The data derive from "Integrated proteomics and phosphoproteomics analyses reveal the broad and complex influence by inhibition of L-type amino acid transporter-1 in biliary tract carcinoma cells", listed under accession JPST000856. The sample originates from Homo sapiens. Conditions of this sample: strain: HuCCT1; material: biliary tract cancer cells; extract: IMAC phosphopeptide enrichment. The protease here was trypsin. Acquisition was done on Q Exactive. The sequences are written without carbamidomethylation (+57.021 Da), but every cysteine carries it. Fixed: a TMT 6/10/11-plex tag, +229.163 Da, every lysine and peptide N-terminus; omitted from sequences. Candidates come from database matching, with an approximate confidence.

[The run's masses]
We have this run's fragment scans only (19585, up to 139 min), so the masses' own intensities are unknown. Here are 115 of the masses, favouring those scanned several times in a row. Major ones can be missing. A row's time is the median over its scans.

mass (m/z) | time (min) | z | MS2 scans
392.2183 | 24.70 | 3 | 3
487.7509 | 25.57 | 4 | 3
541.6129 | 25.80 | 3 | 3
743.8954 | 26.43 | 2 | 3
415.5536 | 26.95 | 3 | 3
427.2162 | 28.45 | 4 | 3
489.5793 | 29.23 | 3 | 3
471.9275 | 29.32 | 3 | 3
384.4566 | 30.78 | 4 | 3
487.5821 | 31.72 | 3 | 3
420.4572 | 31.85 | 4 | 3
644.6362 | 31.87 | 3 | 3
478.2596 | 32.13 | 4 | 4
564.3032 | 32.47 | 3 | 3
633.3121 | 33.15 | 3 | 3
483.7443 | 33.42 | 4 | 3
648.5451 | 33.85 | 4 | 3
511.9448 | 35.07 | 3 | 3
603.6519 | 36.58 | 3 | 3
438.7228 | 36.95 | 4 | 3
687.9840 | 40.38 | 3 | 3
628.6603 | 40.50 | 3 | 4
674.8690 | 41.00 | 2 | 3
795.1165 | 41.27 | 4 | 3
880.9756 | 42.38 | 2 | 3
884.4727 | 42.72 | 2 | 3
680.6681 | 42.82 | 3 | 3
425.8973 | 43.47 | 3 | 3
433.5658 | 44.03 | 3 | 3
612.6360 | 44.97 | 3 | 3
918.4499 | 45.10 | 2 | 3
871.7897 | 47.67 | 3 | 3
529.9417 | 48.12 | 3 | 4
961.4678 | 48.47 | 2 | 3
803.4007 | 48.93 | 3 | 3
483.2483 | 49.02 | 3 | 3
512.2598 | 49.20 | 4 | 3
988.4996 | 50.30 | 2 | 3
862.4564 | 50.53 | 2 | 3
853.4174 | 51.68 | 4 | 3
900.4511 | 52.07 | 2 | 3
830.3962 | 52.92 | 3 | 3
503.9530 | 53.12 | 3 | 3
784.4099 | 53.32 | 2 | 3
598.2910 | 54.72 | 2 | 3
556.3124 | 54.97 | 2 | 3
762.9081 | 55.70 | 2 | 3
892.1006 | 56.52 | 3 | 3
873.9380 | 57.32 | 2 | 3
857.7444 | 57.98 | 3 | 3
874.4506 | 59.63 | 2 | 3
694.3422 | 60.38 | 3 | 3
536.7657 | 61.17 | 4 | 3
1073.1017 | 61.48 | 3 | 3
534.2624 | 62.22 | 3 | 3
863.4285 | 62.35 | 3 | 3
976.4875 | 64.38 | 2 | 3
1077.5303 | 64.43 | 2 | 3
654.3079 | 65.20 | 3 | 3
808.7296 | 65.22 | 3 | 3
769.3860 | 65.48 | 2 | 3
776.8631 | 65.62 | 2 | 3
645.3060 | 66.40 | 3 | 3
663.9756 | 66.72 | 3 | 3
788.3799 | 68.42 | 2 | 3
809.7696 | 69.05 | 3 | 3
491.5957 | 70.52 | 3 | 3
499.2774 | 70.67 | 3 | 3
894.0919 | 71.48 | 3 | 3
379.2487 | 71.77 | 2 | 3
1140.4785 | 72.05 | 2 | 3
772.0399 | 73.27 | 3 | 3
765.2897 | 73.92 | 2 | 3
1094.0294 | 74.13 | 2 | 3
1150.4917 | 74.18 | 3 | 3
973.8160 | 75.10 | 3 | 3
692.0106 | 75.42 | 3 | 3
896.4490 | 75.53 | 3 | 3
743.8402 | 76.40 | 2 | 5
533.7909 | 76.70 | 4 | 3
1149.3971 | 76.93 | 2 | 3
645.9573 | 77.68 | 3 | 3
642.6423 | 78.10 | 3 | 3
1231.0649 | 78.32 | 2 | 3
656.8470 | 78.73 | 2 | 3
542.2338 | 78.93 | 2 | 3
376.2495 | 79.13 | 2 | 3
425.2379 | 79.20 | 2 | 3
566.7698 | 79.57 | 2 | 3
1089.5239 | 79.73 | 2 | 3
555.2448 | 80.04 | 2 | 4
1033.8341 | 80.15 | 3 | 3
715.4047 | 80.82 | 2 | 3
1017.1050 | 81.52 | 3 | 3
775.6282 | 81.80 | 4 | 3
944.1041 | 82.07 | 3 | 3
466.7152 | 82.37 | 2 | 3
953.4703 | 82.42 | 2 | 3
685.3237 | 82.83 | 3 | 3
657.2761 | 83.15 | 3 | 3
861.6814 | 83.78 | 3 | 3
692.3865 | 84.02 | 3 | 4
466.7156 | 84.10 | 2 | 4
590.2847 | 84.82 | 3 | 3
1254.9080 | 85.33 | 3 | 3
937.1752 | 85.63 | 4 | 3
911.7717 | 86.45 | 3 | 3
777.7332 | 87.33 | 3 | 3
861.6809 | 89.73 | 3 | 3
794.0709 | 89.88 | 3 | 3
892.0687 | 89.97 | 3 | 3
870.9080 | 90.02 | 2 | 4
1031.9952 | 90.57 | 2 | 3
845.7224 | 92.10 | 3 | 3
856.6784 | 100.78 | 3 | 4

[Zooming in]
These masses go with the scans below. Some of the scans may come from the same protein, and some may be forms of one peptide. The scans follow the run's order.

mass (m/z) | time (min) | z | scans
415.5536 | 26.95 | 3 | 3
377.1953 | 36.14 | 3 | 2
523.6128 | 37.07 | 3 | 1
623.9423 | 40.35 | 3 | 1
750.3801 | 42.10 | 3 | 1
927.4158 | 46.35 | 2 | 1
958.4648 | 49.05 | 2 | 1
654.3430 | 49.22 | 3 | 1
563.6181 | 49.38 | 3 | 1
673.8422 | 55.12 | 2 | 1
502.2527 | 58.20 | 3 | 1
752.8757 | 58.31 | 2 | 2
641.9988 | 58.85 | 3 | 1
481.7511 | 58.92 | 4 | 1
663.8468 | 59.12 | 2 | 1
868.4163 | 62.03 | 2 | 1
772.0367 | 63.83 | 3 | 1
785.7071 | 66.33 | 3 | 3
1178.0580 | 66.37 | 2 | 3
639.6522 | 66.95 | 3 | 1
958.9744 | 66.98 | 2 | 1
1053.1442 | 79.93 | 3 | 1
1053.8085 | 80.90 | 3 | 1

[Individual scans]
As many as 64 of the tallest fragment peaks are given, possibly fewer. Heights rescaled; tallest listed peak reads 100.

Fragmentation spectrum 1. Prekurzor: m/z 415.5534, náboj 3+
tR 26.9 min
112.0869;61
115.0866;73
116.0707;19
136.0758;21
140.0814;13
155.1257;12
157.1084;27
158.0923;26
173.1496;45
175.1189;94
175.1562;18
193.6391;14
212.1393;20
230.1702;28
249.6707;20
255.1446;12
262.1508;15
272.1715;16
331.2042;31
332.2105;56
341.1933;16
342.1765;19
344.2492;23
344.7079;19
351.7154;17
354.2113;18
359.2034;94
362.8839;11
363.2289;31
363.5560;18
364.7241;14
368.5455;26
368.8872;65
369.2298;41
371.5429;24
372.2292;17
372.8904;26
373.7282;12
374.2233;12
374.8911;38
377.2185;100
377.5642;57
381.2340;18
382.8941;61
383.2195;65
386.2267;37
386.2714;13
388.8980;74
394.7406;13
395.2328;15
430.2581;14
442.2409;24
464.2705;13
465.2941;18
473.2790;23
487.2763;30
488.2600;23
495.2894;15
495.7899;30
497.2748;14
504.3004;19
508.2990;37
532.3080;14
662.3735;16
Likeliest peptide: RYRT[Phospho]PSR (prob. 0.95)
What each peak is: 175.12 = y1; 359.20 = y3; 112.09 = imm R-NH3; 382.89 = precursor-H3PO4 3+; 230.17 = cleaved tag; 157.11 = y1-H2O; 158.09 = y1-NH3; 442.24 = y4-H3PO4; 136.08 = imm Y; 342.18 = y3-NH3; 344.71 = b3-NH3 2+; 341.19 = y3-H2O; 262.15 = y2; 532.31 = b2-NH3; 193.64 = b1 2+; 386.27 = b1; 394.74 = b4-H3PO4 2+

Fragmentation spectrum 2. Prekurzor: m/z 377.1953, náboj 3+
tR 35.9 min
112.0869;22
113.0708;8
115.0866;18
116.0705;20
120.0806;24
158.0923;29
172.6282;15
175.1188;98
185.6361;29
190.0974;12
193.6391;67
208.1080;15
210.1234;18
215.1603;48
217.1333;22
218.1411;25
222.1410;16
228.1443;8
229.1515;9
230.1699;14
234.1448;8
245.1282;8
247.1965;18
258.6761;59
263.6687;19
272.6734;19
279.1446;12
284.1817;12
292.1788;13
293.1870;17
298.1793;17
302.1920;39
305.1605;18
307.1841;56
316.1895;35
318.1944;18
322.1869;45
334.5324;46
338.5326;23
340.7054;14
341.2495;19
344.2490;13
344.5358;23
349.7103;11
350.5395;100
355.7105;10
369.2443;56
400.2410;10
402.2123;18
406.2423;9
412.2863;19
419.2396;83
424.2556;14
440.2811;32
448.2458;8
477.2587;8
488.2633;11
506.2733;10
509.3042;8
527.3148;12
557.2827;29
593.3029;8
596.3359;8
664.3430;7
Likeliest peptide: RASS[Phospho]PFR (prob. 0.55); or RAS[Phospho]SPFR (prob. 0.45)
Positional isomers that this scan does not fully resolve.
What each peak is for the first candidate: 175.12 = y1; 419.24 = y3; 193.64 = b1 2+; 307.18 = b4-H3PO4 2+; 322.19 = y2; 440.28 = b2-NH3; 158.09 = y1-NH3; 120.08 = imm F; 344.54 = precursor-H3PO4 3+; 112.09 = imm R-NH3; 272.67 = b3 2+; 263.67 = b3-H2O 2+; 305.16 = y2-NH3; 402.21 = y3-NH3; 210.12 = y3 2+; 230.17 = cleaved tag; 527.31 = b3-NH3; 488.26 = y4-H3PO4; 355.71 = b5-H3PO4 2+

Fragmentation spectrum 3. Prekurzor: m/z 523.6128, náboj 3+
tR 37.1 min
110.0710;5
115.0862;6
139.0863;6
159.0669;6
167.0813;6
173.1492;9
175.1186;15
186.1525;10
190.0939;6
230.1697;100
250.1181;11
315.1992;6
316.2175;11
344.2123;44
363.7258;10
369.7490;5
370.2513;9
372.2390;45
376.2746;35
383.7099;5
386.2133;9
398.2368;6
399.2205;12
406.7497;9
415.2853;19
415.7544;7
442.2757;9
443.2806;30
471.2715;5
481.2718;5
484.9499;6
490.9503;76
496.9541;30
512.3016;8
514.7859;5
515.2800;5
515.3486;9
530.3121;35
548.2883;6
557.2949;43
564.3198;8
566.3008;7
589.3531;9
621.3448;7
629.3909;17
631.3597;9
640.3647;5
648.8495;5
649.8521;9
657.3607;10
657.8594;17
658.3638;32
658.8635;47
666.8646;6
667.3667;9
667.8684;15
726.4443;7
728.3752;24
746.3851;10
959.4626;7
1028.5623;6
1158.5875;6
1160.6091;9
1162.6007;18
Likeliest peptide: NVSES[Phospho]PNRK (prob. 0.99)
What each peak is: 230.17 = cleaved tag; 490.95 = precursor-H3PO4 3+; 372.24 = y4 2+; 344.21 = b1; 530.31 = b3; 376.27 = y1; 443.28 = b2; 728.38 = b5-H3PO4; 415.29 = a2; 629.39 = y3-NH3; 316.22 = a1; 363.73 = y4-NH3 2+; 406.75 = y5-H3PO4 2+; 515.35 = y2-NH3; 564.32 = y8-H3PO4 2+; 512.30 = b3-H2O; 726.44 = y4-NH3; 315.20 = y3-NH3 2+; 548.29 = b8-H3PO4 2+; 1028.56 = y7-H3PO4; 514.79 = y7-H3PO4 2+; 471.27 = y6-H3PO4 2+

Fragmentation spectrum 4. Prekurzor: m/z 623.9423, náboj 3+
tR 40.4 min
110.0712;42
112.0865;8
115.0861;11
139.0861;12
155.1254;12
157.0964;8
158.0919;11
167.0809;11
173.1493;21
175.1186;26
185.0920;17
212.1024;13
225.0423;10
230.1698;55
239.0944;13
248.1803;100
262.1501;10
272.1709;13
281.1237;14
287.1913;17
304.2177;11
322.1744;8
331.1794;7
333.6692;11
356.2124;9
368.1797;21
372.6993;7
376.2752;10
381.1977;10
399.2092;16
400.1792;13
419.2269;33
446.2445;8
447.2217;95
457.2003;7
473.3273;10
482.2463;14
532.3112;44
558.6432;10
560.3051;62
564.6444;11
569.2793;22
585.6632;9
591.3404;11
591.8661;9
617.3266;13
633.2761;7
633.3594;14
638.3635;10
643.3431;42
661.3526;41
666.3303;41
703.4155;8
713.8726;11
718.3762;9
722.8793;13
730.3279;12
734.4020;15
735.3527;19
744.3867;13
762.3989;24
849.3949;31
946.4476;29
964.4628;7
Likeliest peptide: GCLTTPNS[Phospho]PSM[Oxidation]HSR (prob. 0.99)
What each peak is: 447.22 = b2; 560.31 = b3; 230.17 = cleaved tag; 532.31 = a3; 643.34 = b4-H2O; 110.07 = imm H; 661.35 = b4; 666.33 = y6-CH4SO; 419.23 = a2; 175.12 = y1; 762.40 = b5; 569.28 = y5-CH4SO; 185.09 = internal PS; 287.19 = b1; 399.21 = y3; 734.40 = a5; 633.36 = a4; 482.25 = y4-CH4SO; 744.39 = b5-H2O; 400.18 = y7-H3PO4 2+; 212.10 = internal PN; 730.33 = y6; 158.09 = y1-NH3; 167.08 = internal PS-H2O; 262.15 = y2; 381.20 = y3-H2O; 112.09 = imm R-NH3; 157.10 = internal PS-CO; 633.28 = y5; 457.20 = y8-H3PO4 2+

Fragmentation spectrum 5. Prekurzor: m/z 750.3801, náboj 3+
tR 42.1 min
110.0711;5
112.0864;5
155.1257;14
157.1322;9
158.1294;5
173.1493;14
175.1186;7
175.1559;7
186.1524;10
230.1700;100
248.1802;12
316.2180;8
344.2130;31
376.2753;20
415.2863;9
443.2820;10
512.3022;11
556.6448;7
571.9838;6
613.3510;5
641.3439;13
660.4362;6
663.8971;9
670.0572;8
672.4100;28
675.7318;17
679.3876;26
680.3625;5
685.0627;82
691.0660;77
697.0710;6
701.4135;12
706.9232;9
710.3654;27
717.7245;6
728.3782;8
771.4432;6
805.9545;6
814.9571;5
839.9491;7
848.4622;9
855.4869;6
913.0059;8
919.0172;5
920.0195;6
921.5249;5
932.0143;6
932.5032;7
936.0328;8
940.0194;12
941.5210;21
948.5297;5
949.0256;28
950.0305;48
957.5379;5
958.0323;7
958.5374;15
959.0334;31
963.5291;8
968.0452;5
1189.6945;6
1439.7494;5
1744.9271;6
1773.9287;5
Against scan 3, the neutral mass is about 680.30 Da heavier. Recurring here: that scan's b1, b2 and y1.
Likeliest peptide: NVS[Phospho]ES[Phospho]PNRKNEK (prob. 0.99)
What each peak is: 230.17 = cleaved tag; 344.21 = b1; 672.41 = y7 2+; 376.28 = y1; 641.34 = b4-H3PO4; 512.30 = b3-H3PO4; 443.28 = b2; 706.92 = y8-H3PO4 2+; 663.90 = y7-NH3 2+; 415.29 = a2; 316.22 = a1; 717.72 = precursor-H3PO4 3+; 771.44 = y9-H3PO4 2+; 112.09 = imm R-NH3

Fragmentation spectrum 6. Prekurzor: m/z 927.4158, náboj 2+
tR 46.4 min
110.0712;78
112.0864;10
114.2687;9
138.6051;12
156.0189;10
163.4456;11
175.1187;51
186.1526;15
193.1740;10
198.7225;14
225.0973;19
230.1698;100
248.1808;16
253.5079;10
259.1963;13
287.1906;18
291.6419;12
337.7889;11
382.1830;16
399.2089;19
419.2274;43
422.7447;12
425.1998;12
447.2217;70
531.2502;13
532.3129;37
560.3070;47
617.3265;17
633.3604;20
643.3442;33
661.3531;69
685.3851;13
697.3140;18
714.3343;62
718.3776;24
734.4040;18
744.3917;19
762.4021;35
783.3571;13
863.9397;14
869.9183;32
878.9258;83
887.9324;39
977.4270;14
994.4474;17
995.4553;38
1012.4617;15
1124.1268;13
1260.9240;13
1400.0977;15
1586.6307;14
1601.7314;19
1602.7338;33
Relative to scan 4, this peptide measures about 15.99 Da lighter. The peaks in common include scan 4's b1, b2, b3, b4, b5, y1 and y3. Moved by the same mass: scan 4's y6 to 714.33.
Likeliest peptide: GCLTTPNS[Phospho]PSMHSR (prob. 0.98)
What each peak is: 230.17 = cleaved tag; 110.07 = imm H; 447.22 = b2; 661.35 = b4; 714.33 = y6; 175.12 = y1; 560.31 = b3; 419.23 = a2; 532.31 = a3; 762.40 = b5; 643.34 = b4-H2O; 633.36 = a4; 399.21 = y3; 225.10 = internal HS; 744.39 = b5-H2O; 734.40 = a5; 697.31 = y6-NH3; 287.19 = b1; 994.45 = y9-H3PO4; 382.18 = y3-NH3; 259.20 = a1; 783.36 = y7-H3PO4; 112.09 = imm R-NH3

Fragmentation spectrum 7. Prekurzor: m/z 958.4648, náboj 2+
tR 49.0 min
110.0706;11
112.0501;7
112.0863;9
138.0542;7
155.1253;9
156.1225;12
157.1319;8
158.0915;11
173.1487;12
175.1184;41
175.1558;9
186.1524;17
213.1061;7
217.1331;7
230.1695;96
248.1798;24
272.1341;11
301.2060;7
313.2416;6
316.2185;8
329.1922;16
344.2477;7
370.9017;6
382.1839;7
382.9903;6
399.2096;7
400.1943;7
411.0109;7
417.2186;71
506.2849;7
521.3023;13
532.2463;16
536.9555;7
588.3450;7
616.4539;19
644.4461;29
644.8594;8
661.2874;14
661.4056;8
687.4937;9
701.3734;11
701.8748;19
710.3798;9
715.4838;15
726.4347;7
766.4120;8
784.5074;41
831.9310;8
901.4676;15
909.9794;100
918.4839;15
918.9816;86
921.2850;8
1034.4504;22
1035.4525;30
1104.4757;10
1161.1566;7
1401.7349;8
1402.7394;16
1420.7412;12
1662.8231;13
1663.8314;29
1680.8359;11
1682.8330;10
Likeliest peptide: GKAS[Phospho]PFEEDQNR (prob. 0.99)
What each peak is: 230.17 = cleaved tag; 417.22 = y3; 175.12 = y1; 784.51 = b4-H3PO4; 644.45 = b2; 1034.45 = y8; 701.87 = b9-H3PO4 2+ isotope; 616.45 = a2; 532.25 = y4; 715.48 = b3; 661.29 = y5; 701.37 = b9-H3PO4 2+; 158.09 = y1-NH3; 272.13 = y2-NH3; 112.09 = imm R-NH3; 687.49 = a3; 1401.73 = b9-H3PO4; 400.19 = y3-NH3; 399.21 = y3-H2O

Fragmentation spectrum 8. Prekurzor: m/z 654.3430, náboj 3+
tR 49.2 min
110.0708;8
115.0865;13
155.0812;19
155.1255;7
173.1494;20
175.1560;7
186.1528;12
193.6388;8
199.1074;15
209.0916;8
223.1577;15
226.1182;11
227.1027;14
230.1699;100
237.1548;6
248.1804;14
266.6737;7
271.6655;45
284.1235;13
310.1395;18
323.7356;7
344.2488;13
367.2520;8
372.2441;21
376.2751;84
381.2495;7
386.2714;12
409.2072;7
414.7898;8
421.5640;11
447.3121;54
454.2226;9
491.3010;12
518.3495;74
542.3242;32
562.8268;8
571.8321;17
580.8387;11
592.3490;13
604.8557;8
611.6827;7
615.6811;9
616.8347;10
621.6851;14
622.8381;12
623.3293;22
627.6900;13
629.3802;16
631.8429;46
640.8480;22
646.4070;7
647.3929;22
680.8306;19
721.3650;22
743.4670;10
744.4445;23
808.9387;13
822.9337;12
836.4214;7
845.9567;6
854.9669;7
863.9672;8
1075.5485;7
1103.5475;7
Likeliest peptide: KSS[Phospho]LGNDETDK (prob. 0.75); or KS[Phospho]SLGNDETDK (prob. 0.20)
Positional isomers that this scan does not fully resolve.
What each peak is for the first candidate: 230.17 = cleaved tag; 376.28 = y1; 372.24 = b3-H3PO4 2+; 571.83 = b7-H3PO4 2+; 621.69 = precursor-H3PO4 3+; 592.35 = y3; 491.30 = y2; 743.47 = b3-H3PO4; 1103.55 = y8-NH3; 836.42 = y5

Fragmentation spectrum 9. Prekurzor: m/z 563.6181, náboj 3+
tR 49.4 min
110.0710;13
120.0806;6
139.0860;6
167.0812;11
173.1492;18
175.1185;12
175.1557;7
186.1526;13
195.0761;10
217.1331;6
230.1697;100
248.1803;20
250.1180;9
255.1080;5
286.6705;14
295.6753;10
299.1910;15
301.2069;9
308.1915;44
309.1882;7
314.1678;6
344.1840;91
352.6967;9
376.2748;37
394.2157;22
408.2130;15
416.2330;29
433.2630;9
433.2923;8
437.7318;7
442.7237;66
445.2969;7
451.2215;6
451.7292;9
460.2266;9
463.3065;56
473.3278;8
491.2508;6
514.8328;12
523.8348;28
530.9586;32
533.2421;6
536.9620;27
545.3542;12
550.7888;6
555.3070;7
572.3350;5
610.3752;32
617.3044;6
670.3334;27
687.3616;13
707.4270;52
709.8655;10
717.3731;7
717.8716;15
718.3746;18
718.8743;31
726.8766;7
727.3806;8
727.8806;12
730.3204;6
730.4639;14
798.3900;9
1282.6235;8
Likeliest peptide: ADRDQS[Phospho]PFSK (prob. 0.99)
What each peak is: 230.17 = cleaved tag; 344.18 = b4 2+; 442.72 = b6-H3PO4 2+; 463.31 = y2; 707.43 = y4; 376.27 = y1; 530.96 = precursor-H3PO4 3+; 610.38 = y3; 416.23 = b2; 670.33 = b4-NH3; 408.21 = b5 2+; 286.67 = b3 2+; 687.36 = b4; 798.39 = b5-NH3; 301.21 = b1; 555.31 = b3-NH3; 445.30 = y2-H2O; 120.08 = imm F; 491.25 = b7-H3PO4 2+; 572.34 = b3

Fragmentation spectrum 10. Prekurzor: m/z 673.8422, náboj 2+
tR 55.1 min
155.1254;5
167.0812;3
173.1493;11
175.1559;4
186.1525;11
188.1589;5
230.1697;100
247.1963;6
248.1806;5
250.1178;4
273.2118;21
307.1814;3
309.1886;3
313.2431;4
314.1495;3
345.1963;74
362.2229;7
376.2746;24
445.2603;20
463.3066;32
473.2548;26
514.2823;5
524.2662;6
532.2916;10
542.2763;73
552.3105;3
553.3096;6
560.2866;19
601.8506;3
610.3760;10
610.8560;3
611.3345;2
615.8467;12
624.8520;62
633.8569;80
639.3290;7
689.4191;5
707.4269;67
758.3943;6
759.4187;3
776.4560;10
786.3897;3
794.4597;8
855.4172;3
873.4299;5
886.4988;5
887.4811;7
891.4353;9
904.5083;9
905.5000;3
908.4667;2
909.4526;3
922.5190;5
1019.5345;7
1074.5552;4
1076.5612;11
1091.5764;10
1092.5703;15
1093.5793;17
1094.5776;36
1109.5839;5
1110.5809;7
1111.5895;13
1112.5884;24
Compared with scan 9, this peptide measures about 342.16 Da lighter. The peaks in common include that scan's y1, y2, y3 and y4. Moved by the same mass: that scan's b4 to 345.20 (b1 here).
Likeliest peptide: DQS[Phospho]PFSK (prob. 0.99)
What each peak is: 230.17 = cleaved tag; 345.20 = b1; 542.28 = b3-H3PO4; 707.43 = y4; 624.85 = precursor-H3PO4 2+; 463.31 = y2; 473.25 = b2; 376.27 = y1; 445.26 = a2; 610.38 = y3; 776.46 = y5-H3PO4; 904.51 = y6-H3PO4; 639.33 = b4-H3PO4; 689.42 = y4-H2O; 873.43 = b6-H3PO4; 786.39 = b5-H3PO4

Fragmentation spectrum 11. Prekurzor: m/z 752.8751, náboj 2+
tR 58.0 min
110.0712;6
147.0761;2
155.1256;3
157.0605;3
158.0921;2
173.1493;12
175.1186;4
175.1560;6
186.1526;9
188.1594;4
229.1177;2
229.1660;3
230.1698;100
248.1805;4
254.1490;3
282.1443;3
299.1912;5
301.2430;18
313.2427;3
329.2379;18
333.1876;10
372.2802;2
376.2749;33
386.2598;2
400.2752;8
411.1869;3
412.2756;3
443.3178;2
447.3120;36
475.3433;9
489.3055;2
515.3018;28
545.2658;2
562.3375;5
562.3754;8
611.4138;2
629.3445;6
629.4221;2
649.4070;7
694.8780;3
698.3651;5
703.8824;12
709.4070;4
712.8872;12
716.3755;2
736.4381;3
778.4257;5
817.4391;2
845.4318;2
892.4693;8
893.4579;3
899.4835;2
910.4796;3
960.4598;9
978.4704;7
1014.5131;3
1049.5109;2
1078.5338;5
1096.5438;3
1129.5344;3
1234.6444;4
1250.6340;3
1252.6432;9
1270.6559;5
Likeliest peptide: VADNS[Phospho]FDAK (prob. 0.99)
What each peak is: 230.17 = cleaved tag; 447.31 = y2; 376.27 = y1; 515.30 = b3; 329.24 = b1; 301.24 = a1; 703.88 = precursor-H3PO4 2+; 960.46 = b7-H3PO4; 892.47 = y6-H3PO4; 400.28 = b2; 629.34 = b4; 698.37 = b5-H3PO4; 778.43 = y5-H3PO4; 562.34 = y3; 1078.53 = y8-H3PO4; 709.41 = y4; 372.28 = a2; 845.43 = b6-H3PO4

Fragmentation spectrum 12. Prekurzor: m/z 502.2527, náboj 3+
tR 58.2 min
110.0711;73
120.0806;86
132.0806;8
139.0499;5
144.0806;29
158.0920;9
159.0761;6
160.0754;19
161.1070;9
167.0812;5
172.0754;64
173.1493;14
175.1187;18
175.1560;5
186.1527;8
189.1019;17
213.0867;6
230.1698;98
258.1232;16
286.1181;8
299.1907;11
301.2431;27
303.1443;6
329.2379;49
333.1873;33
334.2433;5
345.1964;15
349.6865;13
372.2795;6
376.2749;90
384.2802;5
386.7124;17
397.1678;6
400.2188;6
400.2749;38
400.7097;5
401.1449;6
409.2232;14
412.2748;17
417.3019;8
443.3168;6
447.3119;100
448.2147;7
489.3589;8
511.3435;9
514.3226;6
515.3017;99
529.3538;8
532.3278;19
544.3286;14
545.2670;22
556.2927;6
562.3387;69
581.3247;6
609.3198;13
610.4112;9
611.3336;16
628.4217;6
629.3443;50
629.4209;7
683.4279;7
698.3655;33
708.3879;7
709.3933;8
The same neutral mass as scan 11, in a different charge state and at about the same time. Recurring here: that scan's b1, b2, b3, b4, y1, y2 and y3.
Likeliest peptide: VADNS[Phospho]FDAK (prob. 0.99)
What each peak is: 447.31 = y2; 515.30 = b3; 230.17 = cleaved tag; 376.27 = y1; 120.08 = imm F; 562.34 = y3; 629.34 = b4; 329.24 = b1; 400.27 = b2; 698.37 = b5-H3PO4; 301.24 = a1; 611.33 = b4-H2O; 544.33 = y3-H2O; 372.28 = a2

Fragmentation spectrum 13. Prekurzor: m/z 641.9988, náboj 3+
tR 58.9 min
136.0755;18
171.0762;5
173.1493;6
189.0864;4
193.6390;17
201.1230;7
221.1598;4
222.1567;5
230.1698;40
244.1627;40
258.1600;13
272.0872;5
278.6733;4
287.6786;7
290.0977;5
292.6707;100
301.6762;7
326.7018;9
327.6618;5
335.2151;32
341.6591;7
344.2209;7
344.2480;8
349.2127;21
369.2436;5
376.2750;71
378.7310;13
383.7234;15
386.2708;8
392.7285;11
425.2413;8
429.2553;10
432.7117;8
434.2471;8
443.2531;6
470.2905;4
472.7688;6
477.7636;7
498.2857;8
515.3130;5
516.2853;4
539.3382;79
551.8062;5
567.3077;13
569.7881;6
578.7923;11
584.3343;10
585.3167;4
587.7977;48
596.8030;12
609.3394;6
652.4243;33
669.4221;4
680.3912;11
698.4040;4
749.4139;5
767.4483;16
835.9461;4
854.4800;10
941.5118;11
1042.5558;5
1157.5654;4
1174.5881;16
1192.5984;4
Likeliest peptide: RES[Phospho]LSTSSDLYK (prob. 0.95)
What each peak is: 292.67 = b3-H3PO4 2+; 539.34 = y2; 376.28 = y1; 587.80 = b9-H3PO4 2+; 230.17 = cleaved tag; 652.42 = y3; 349.21 = b4-H3PO4 2+; 136.08 = imm Y; 193.64 = b1 2+; 767.45 = y4; 1174.59 = b9-H3PO4; 258.16 = b2 2+; 392.73 = b5-H3PO4 2+; 941.51 = y6; 584.33 = b3-H3PO4; 854.48 = y5; 432.71 = b5-H2O 2+; 498.29 = b2-NH3; 386.27 = b1; 341.66 = b3 2+; 201.12 = internal LS; 609.34 = precursor-H3PO4 3+; 443.25 = b6-H3PO4 2+; 272.09 = internal SSD-H2O; 171.08 = internal ST-H2O; 1042.56 = y7; 290.10 = internal SSD; 515.31 = b2; 189.09 = internal ST

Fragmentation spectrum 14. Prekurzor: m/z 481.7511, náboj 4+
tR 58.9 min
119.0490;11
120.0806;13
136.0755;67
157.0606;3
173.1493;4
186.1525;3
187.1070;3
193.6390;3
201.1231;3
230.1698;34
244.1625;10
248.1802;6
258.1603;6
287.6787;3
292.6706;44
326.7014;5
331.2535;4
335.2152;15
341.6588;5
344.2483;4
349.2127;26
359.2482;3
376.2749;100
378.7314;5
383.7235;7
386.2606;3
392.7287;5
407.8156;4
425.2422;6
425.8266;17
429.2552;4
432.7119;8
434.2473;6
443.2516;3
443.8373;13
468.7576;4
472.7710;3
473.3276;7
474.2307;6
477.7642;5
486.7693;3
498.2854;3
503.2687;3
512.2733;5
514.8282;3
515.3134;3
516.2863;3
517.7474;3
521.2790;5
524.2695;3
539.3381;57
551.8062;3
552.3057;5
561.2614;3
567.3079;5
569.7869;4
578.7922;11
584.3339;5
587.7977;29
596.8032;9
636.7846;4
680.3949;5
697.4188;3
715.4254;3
The same neutral mass as scan 13, at another charge and at about the same time. Recurring here: that scan's b1 2+, b2, b2 2+, b3 2+, y1 and y2.
Likeliest peptide: RES[Phospho]LSTSSDLYK (prob. 0.99)
What each peak is: 376.27 = y1; 136.08 = imm Y; 539.34 = y2; 292.67 = b3-H3PO4 2+; 230.17 = cleaved tag; 587.80 = b9-H3PO4 2+; 349.21 = b4-H3PO4 2+; 432.71 = b5-H2O 2+; 258.16 = b2 2+; 392.73 = b5-H3PO4 2+; 341.66 = b3 2+; 584.33 = b3-H3PO4; 636.78 = b9 2+; 443.25 = b6-H3PO4 2+; 486.77 = b7-H3PO4 2+; 498.29 = b2-NH3; 193.64 = b1 2+; 697.42 = b4-H3PO4; 201.12 = internal LS; 359.25 = y1-NH3; 515.31 = b2

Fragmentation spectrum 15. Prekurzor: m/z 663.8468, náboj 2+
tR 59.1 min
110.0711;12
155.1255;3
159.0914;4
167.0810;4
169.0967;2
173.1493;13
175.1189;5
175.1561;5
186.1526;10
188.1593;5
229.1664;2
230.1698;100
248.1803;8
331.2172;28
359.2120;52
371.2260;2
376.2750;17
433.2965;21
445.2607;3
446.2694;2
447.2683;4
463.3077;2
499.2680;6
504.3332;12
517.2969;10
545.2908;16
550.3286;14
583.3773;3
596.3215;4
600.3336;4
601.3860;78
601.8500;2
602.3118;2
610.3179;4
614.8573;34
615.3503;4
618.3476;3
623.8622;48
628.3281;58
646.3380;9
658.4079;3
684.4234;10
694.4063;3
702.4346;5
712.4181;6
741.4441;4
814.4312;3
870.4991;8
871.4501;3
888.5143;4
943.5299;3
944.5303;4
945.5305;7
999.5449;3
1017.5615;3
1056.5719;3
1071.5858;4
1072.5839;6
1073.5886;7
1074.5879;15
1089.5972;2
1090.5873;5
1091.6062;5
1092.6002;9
Likeliest peptide: EWT[Phospho]PAGK (prob. 0.99)
What each peak is: 230.17 = cleaved tag; 601.39 = y4; 628.33 = b3-H3PO4; 359.21 = b1; 614.86 = precursor-H3PO4 2+; 331.22 = a1; 433.30 = y2; 376.28 = y1; 545.29 = b2; 504.33 = y3; 684.42 = y5-H3PO4; 517.30 = a2; 870.50 = y6-H3PO4; 159.09 = imm W; 583.38 = y4-H2O; 169.10 = internal PA

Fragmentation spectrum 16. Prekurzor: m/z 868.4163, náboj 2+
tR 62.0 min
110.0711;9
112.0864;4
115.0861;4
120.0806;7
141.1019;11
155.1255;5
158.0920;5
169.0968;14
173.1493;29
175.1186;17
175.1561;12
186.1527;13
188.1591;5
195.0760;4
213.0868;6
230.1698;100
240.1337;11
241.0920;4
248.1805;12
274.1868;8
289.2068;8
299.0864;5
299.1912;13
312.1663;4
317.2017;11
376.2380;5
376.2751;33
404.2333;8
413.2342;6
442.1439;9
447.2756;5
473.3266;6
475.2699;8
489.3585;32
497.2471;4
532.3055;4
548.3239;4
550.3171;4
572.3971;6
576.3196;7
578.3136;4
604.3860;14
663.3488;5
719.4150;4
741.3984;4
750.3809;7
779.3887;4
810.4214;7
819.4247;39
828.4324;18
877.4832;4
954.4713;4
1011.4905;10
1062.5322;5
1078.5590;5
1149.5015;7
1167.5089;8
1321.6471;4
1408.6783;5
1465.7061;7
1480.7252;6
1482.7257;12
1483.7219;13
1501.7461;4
Likeliest peptide: SNFS[Phospho]NSADDIK (prob. 0.65); or SNFSNS[Phospho]ADDIK (prob. 0.25); or S[Phospho]NFSNSADDIK (prob. 0.10)
Positional isomers that this scan does not fully resolve.
What each peak is for the first candidate: 230.17 = cleaved tag; 819.42 = precursor-H3PO4 2+; 376.28 = y1; 489.36 = y2; 604.39 = y3; 317.20 = b1; 289.21 = a1; 1149.50 = b9-H3PO4; 120.08 = imm F; 413.23 = b2-H2O; 550.32 = a3; 877.48 = y6; 1321.65 = y10-H3PO4; 719.42 = y4; 578.31 = b3

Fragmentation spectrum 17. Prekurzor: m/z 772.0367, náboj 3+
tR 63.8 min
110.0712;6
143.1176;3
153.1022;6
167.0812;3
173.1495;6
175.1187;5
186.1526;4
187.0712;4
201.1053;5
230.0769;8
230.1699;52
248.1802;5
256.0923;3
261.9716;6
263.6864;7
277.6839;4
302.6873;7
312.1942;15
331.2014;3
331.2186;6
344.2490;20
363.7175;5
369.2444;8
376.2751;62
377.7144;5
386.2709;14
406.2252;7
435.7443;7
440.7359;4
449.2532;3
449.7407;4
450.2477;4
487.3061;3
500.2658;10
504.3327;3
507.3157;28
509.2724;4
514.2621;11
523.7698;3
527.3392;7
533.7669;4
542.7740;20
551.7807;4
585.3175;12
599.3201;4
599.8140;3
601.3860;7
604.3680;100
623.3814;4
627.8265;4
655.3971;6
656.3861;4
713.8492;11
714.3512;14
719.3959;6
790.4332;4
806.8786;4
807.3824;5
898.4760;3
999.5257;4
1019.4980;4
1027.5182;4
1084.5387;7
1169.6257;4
Likeliest peptide: RPAS[Phospho]MGSEGLGGDADPMK (prob. 0.99)
What each peak is: 604.37 = y3; 376.28 = y1; 230.17 = cleaved tag; 507.32 = y2; 542.77 = b9-H3PO4 2+; 312.19 = b4-H3PO4 2+; 386.27 = b1; 714.35 = b13-H3PO4 2+ isotope; 514.26 = b8-H3PO4 2+; 713.85 = b13-H3PO4 2+; 230.08 = internal GGD; 1084.54 = b9-H3PO4; 302.69 = y3 2+; 406.23 = b6-H3PO4 2+; 719.40 = y4; 807.38 = b15-H3PO4 2+ isotope; 377.71 = b5-H3PO4 2+; 623.38 = b4-H3PO4; 627.83 = b11-H3PO4 2+; 1027.52 = b8-H3PO4; 806.88 = b15-H3PO4 2+; 277.68 = b3 2+; 1019.50 = y8; 187.07 = internal EG; 790.43 = y5; 599.32 = b10-H3PO4 2+; 449.74 = b7-H3PO4 2+; 898.48 = b7-H3PO4

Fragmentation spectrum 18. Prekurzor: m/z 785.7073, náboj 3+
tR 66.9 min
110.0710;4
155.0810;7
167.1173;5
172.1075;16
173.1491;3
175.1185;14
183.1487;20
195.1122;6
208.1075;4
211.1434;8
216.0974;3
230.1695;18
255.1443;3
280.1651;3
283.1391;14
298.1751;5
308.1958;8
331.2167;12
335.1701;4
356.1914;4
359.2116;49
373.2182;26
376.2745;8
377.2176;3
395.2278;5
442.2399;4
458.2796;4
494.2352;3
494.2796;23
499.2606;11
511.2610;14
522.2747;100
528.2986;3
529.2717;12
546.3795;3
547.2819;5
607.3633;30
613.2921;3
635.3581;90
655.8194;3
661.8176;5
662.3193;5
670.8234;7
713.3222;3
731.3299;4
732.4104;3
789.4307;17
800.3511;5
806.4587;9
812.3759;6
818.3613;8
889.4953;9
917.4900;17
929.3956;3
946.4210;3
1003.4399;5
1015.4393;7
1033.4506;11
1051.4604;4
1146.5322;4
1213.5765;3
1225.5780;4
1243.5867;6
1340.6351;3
Likeliest peptide: EYIPGQPPLSQSS[Phospho]DSSPTR (prob. 0.50); or EYIPGQPPLSQSSDSS[Phospho]PTR (prob. 0.35); or EYIPGQPPLSQS[Phospho]SDSSPTR (prob. 0.10)
Positional isomers that this scan does not fully resolve.
What each peak is for the first candidate: 522.27 = b2; 635.36 = b3; 359.21 = b1; 607.36 = a3; 373.22 = y3; 494.28 = a2; 183.15 = internal IP-CO; 230.17 = cleaved tag; 917.49 = b6; 789.43 = b5; 283.14 = internal PGQ; 175.12 = y1; 529.27 = y5-H2O; 331.22 = a1; 1033.45 = y10-H3PO4; 889.50 = a6; 211.14 = internal IP; 818.36 = y8-H3PO4; 308.20 = internal PPL; 670.82 = y13-H3PO4 2+; 155.08 = internal PG; 1243.59 = y12-H3PO4; 195.11 = internal PP; 395.23 = internal PPLS; 547.28 = y5; 298.18 = internal PLS; 167.12 = internal PP-CO; 356.19 = y3-NH3; 731.33 = y7-H3PO4; 1146.53 = y11-H3PO4; 442.24 = y4-H2O; 216.10 = internal SQ; 1340.64 = y13-H3PO4; 280.17 = internal PLS-H2O; 732.41 = b4; 946.42 = y9-H3PO4

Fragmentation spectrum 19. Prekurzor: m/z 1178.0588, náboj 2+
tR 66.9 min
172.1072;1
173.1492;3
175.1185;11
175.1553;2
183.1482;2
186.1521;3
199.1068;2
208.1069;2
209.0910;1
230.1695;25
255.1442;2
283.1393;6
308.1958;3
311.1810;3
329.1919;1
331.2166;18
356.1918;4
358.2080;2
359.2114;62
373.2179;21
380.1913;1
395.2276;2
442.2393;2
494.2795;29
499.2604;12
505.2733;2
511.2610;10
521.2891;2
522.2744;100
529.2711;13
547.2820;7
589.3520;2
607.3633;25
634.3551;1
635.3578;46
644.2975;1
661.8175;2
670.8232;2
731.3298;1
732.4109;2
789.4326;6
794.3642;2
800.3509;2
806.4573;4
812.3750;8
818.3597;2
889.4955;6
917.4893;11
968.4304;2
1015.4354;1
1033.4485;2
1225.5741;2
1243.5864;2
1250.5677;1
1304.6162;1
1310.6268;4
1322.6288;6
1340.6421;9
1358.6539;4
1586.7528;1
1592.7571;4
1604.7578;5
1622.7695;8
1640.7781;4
Likeliest peptide: EYIPGQPPLSQSSDSS[Phospho]PTR (prob. 0.90)
What each peak is: 522.27 = b2; 359.21 = b1; 635.36 = b3; 494.28 = a2; 230.17 = cleaved tag; 607.36 = a3; 373.22 = y3; 331.22 = a1; 529.27 = y5-H3PO4; 175.12 = y1; 917.49 = b6; 1340.64 = y13-H3PO4; 1622.77 = y16-H3PO4; 283.14 = internal PGQ; 789.43 = b5; 889.50 = a6; 356.19 = y3-NH3; 308.20 = internal PPL; 1033.45 = y10-H3PO4; 442.24 = y4-H3PO4; 395.23 = internal PPLS; 670.82 = y13-H3PO4 2+; 199.11 = internal PT; 1243.59 = y12-H3PO4; 732.41 = b4; 818.36 = y8-H3PO4; 380.19 = internal PGQP; 731.33 = y7-H3PO4; 644.30 = y6-H3PO4

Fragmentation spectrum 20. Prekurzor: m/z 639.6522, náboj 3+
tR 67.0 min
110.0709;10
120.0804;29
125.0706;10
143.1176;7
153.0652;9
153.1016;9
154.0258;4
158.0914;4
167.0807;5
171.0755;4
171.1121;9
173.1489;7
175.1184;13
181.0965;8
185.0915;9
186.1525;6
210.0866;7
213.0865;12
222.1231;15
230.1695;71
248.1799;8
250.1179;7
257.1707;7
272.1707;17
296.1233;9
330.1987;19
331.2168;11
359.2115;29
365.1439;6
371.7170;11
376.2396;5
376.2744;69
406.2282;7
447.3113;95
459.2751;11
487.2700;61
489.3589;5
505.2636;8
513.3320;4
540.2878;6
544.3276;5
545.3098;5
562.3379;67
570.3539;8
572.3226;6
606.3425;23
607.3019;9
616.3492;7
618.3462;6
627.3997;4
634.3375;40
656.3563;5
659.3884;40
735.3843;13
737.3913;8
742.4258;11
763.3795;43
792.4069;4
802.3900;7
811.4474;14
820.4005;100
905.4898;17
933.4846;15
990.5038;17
Likeliest peptide: EQFEGLGST[Phospho]PDAK (prob. 0.95); or EQFEGLGS[Phospho]TPDAK (prob. 0.05)
Positional isomers that this scan does not fully resolve.
What each peak is for the first candidate: 820.40 = b5; 447.31 = y2; 230.17 = cleaved tag; 376.27 = y1; 562.34 = y3; 487.27 = b2; 763.38 = b4; 659.39 = y4; 634.34 = b3; 120.08 = imm F; 359.21 = b1; 606.34 = a3; 330.20 = y4 2+; 905.49 = a6; 990.50 = b7; 933.48 = b6; 735.38 = a4; 213.09 = internal PD; 371.72 = y5-H3PO4 2+; 459.28 = a2; 742.43 = y5-H3PO4; 331.22 = a1; 185.09 = internal PD-CO; 171.11 = internal GL; 143.12 = internal GL-CO; 802.39 = b5-H2O; 545.31 = y3-NH3; 544.33 = y3-H2O; 792.41 = a5

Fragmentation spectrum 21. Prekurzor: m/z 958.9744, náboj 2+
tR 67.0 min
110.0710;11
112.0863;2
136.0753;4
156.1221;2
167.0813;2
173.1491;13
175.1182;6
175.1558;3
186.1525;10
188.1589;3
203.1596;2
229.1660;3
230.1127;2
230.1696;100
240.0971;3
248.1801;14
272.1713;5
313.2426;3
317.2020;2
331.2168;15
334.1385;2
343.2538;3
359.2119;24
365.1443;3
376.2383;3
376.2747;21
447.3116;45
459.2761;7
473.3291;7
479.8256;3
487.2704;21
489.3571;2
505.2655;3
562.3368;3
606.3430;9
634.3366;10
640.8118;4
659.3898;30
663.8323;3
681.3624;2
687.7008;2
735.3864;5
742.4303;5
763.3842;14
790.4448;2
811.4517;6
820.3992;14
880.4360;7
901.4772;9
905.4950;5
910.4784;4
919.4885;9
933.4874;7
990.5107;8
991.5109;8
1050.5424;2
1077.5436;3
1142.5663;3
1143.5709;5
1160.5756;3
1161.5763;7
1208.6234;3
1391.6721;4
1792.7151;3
Same neutral mass as scan 20, in a different charge state and at about the same time. Shared peaks include scan 20's b4, b5, b6, b7, y1, y2, y3 and y4.
Likeliest peptide: EQFEGLGST[Phospho]PDAK (prob. 0.98)
What each peak is: 230.17 = cleaved tag; 447.31 = y2; 659.39 = y4; 359.21 = b1; 487.27 = b2; 376.27 = y1; 331.22 = a1; 763.38 = b4; 820.40 = b5; 634.34 = b3; 606.34 = a3; 991.51 = b7 isotope; 990.51 = b7; 459.28 = a2; 933.49 = b6; 735.39 = a4; 742.43 = y5-H3PO4; 905.50 = a6; 1160.58 = b9-H3PO4; 562.34 = y3; 1077.54 = b8; 334.14 = internal FEG

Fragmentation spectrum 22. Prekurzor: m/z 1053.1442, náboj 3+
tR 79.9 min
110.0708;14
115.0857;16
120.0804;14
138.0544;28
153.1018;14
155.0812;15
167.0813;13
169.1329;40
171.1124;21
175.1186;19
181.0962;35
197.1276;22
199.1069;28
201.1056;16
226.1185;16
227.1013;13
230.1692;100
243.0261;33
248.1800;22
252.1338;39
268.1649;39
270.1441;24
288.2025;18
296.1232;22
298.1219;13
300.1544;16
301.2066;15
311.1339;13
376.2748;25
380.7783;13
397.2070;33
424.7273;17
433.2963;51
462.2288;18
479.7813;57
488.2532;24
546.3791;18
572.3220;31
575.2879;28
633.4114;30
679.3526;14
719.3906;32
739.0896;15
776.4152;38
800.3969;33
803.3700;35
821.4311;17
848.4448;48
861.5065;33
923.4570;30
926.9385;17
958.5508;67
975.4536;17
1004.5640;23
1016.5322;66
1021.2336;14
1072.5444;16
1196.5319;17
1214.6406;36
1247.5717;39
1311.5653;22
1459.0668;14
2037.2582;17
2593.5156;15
Likeliest peptide: EESPQCS[Phospho]ENQSSPMGLEPPMSLGK (prob. 0.60); or EESPQCSENQSS[Phospho]PMGLEPPMSLGK (prob. 0.25)
Positional isomers that this scan does not fully resolve.
What each peak is for the first candidate: 230.17 = cleaved tag; 958.55 = y7; 479.78 = y7 2+; 433.30 = y2; 861.51 = y6; 800.40 = b5; 397.21 = internal GLEP; 633.41 = y4; 575.29 = b3; 376.27 = y1; 488.25 = b2; 546.38 = y3; 821.43 = y14-H2O 2+; 300.15 = internal GLE

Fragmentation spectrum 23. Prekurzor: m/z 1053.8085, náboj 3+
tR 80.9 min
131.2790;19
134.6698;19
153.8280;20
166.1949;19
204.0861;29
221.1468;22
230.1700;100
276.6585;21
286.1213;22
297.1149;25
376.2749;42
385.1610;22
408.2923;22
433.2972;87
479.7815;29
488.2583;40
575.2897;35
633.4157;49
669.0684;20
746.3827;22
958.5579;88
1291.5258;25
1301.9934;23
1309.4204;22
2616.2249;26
Likeliest peptide: EESPQCSENQSS[Phospho]PMGLEPPMSLGK as its M+2 isotope (prob. 0.40); or EESPQCS[Phospho]ENQSSPMGLEPPMSLGK as its M+2 isotope (prob. 0.20); or EESPQCS[Phospho]EN[Deamidated]QSSPMGLEPPMSLGK as its M+1 isotope (prob. 0.10); or EESPQCSENQS[Phospho]SPMGLEPPMSLGK as its M+2 isotope (prob. 0.10)
What each peak is for the first candidate: 230.17 = cleaved tag; 958.56 = y7; 433.30 = y2; 633.42 = y4; 376.27 = y1; 488.26 = b2; 575.29 = b3; 479.78 = y7 2+; 286.12 = internal PMG

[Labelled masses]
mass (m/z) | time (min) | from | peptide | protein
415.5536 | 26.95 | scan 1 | RYRT[Phospho]PSR | PPIG
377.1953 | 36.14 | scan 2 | RASS[Phospho]PFR (site uncertain) | NOLC1
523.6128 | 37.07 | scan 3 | NVSES[Phospho]PNRK | PPIG
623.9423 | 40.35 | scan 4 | GCLTTPNS[Phospho]PSM[Oxidation]HSR | COBL
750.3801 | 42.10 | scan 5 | NVS[Phospho]ES[Phospho]PNRKNEK | PPIG
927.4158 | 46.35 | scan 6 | GCLTTPNS[Phospho]PSMHSR | COBL
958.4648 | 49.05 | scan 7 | GKAS[Phospho]PFEEDQNR | PUM2
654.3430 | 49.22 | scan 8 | KSS[Phospho]LGNDETDK (site uncertain) | COBL
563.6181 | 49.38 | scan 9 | ADRDQS[Phospho]PFSK | PPIG
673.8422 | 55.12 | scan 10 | DQS[Phospho]PFSK | PPIG
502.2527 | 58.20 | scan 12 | VADNS[Phospho]FDAK | NOLC1
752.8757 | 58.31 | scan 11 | VADNS[Phospho]FDAK | NOLC1
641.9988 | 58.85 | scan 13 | RES[Phospho]LSTSSDLYK | PUM2
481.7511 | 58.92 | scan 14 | RES[Phospho]LSTSSDLYK | PUM2
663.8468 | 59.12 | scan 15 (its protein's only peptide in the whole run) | EWT[Phospho]PAGK | AP3B1 (rests on one peptide)
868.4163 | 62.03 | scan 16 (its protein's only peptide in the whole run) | SNFS[Phospho]NSADDIK (site uncertain) | CBX5 (rests on one peptide)
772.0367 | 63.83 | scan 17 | RPAS[Phospho]MGSEGLGGDADPMK | CDC42BPG
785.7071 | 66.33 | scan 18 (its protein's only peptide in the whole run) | EYIPGQPPLSQSS[Phospho]DSSPTR (site uncertain) | EPRS1 (rests on one peptide)
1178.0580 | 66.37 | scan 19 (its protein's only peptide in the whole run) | EYIPGQPPLSQSSDSS[Phospho]PTR | EPRS1 (rests on one peptide)
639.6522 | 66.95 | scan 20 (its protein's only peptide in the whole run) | EQFEGLGST[Phospho]PDAK (site uncertain) | RNF169 (rests on one peptide)
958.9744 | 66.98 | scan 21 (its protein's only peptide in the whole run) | EQFEGLGST[Phospho]PDAK | RNF169 (rests on one peptide)
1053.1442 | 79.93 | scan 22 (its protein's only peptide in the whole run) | EESPQCS[Phospho]ENQSSPMGLEPPMSLGK (site uncertain) | LCOR (rests on one peptide)
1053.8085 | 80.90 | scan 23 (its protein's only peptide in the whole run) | EESPQCSENQSS[Phospho]PMGLEPPMSLGK as its M+2 isotope (modification uncertain) | LCOR (rests on one peptide)

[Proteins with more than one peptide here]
- Scans 1, 3, 5, 9 and 10: 5 peptides of Peptidyl-prolyl cis-trans isomerase G (PPIG, Q13427). These scans cover residues 340-346, 411-422 and 682-691 of its 754 residues.
- Scans 2, 11 and 12: 2 peptides of Nucleolar and coiled-body phosphoprotein 1 (NOLC1, Q14978). These scans cover residues 620-626 and 639-647 of its 699 residues.
- Scans 4, 6 and 8: 2 peptides of Protein cordon-bleu (COBL, O75128). These scans cover residues 233-243 and 262-275 of its 1261 residues.
- Scans 7, 13 and 14: 2 peptides of Pumilio homolog 2 (PUM2, Q8TB72). These scans cover residues 133-144 and 585-596 of its 1066 residues.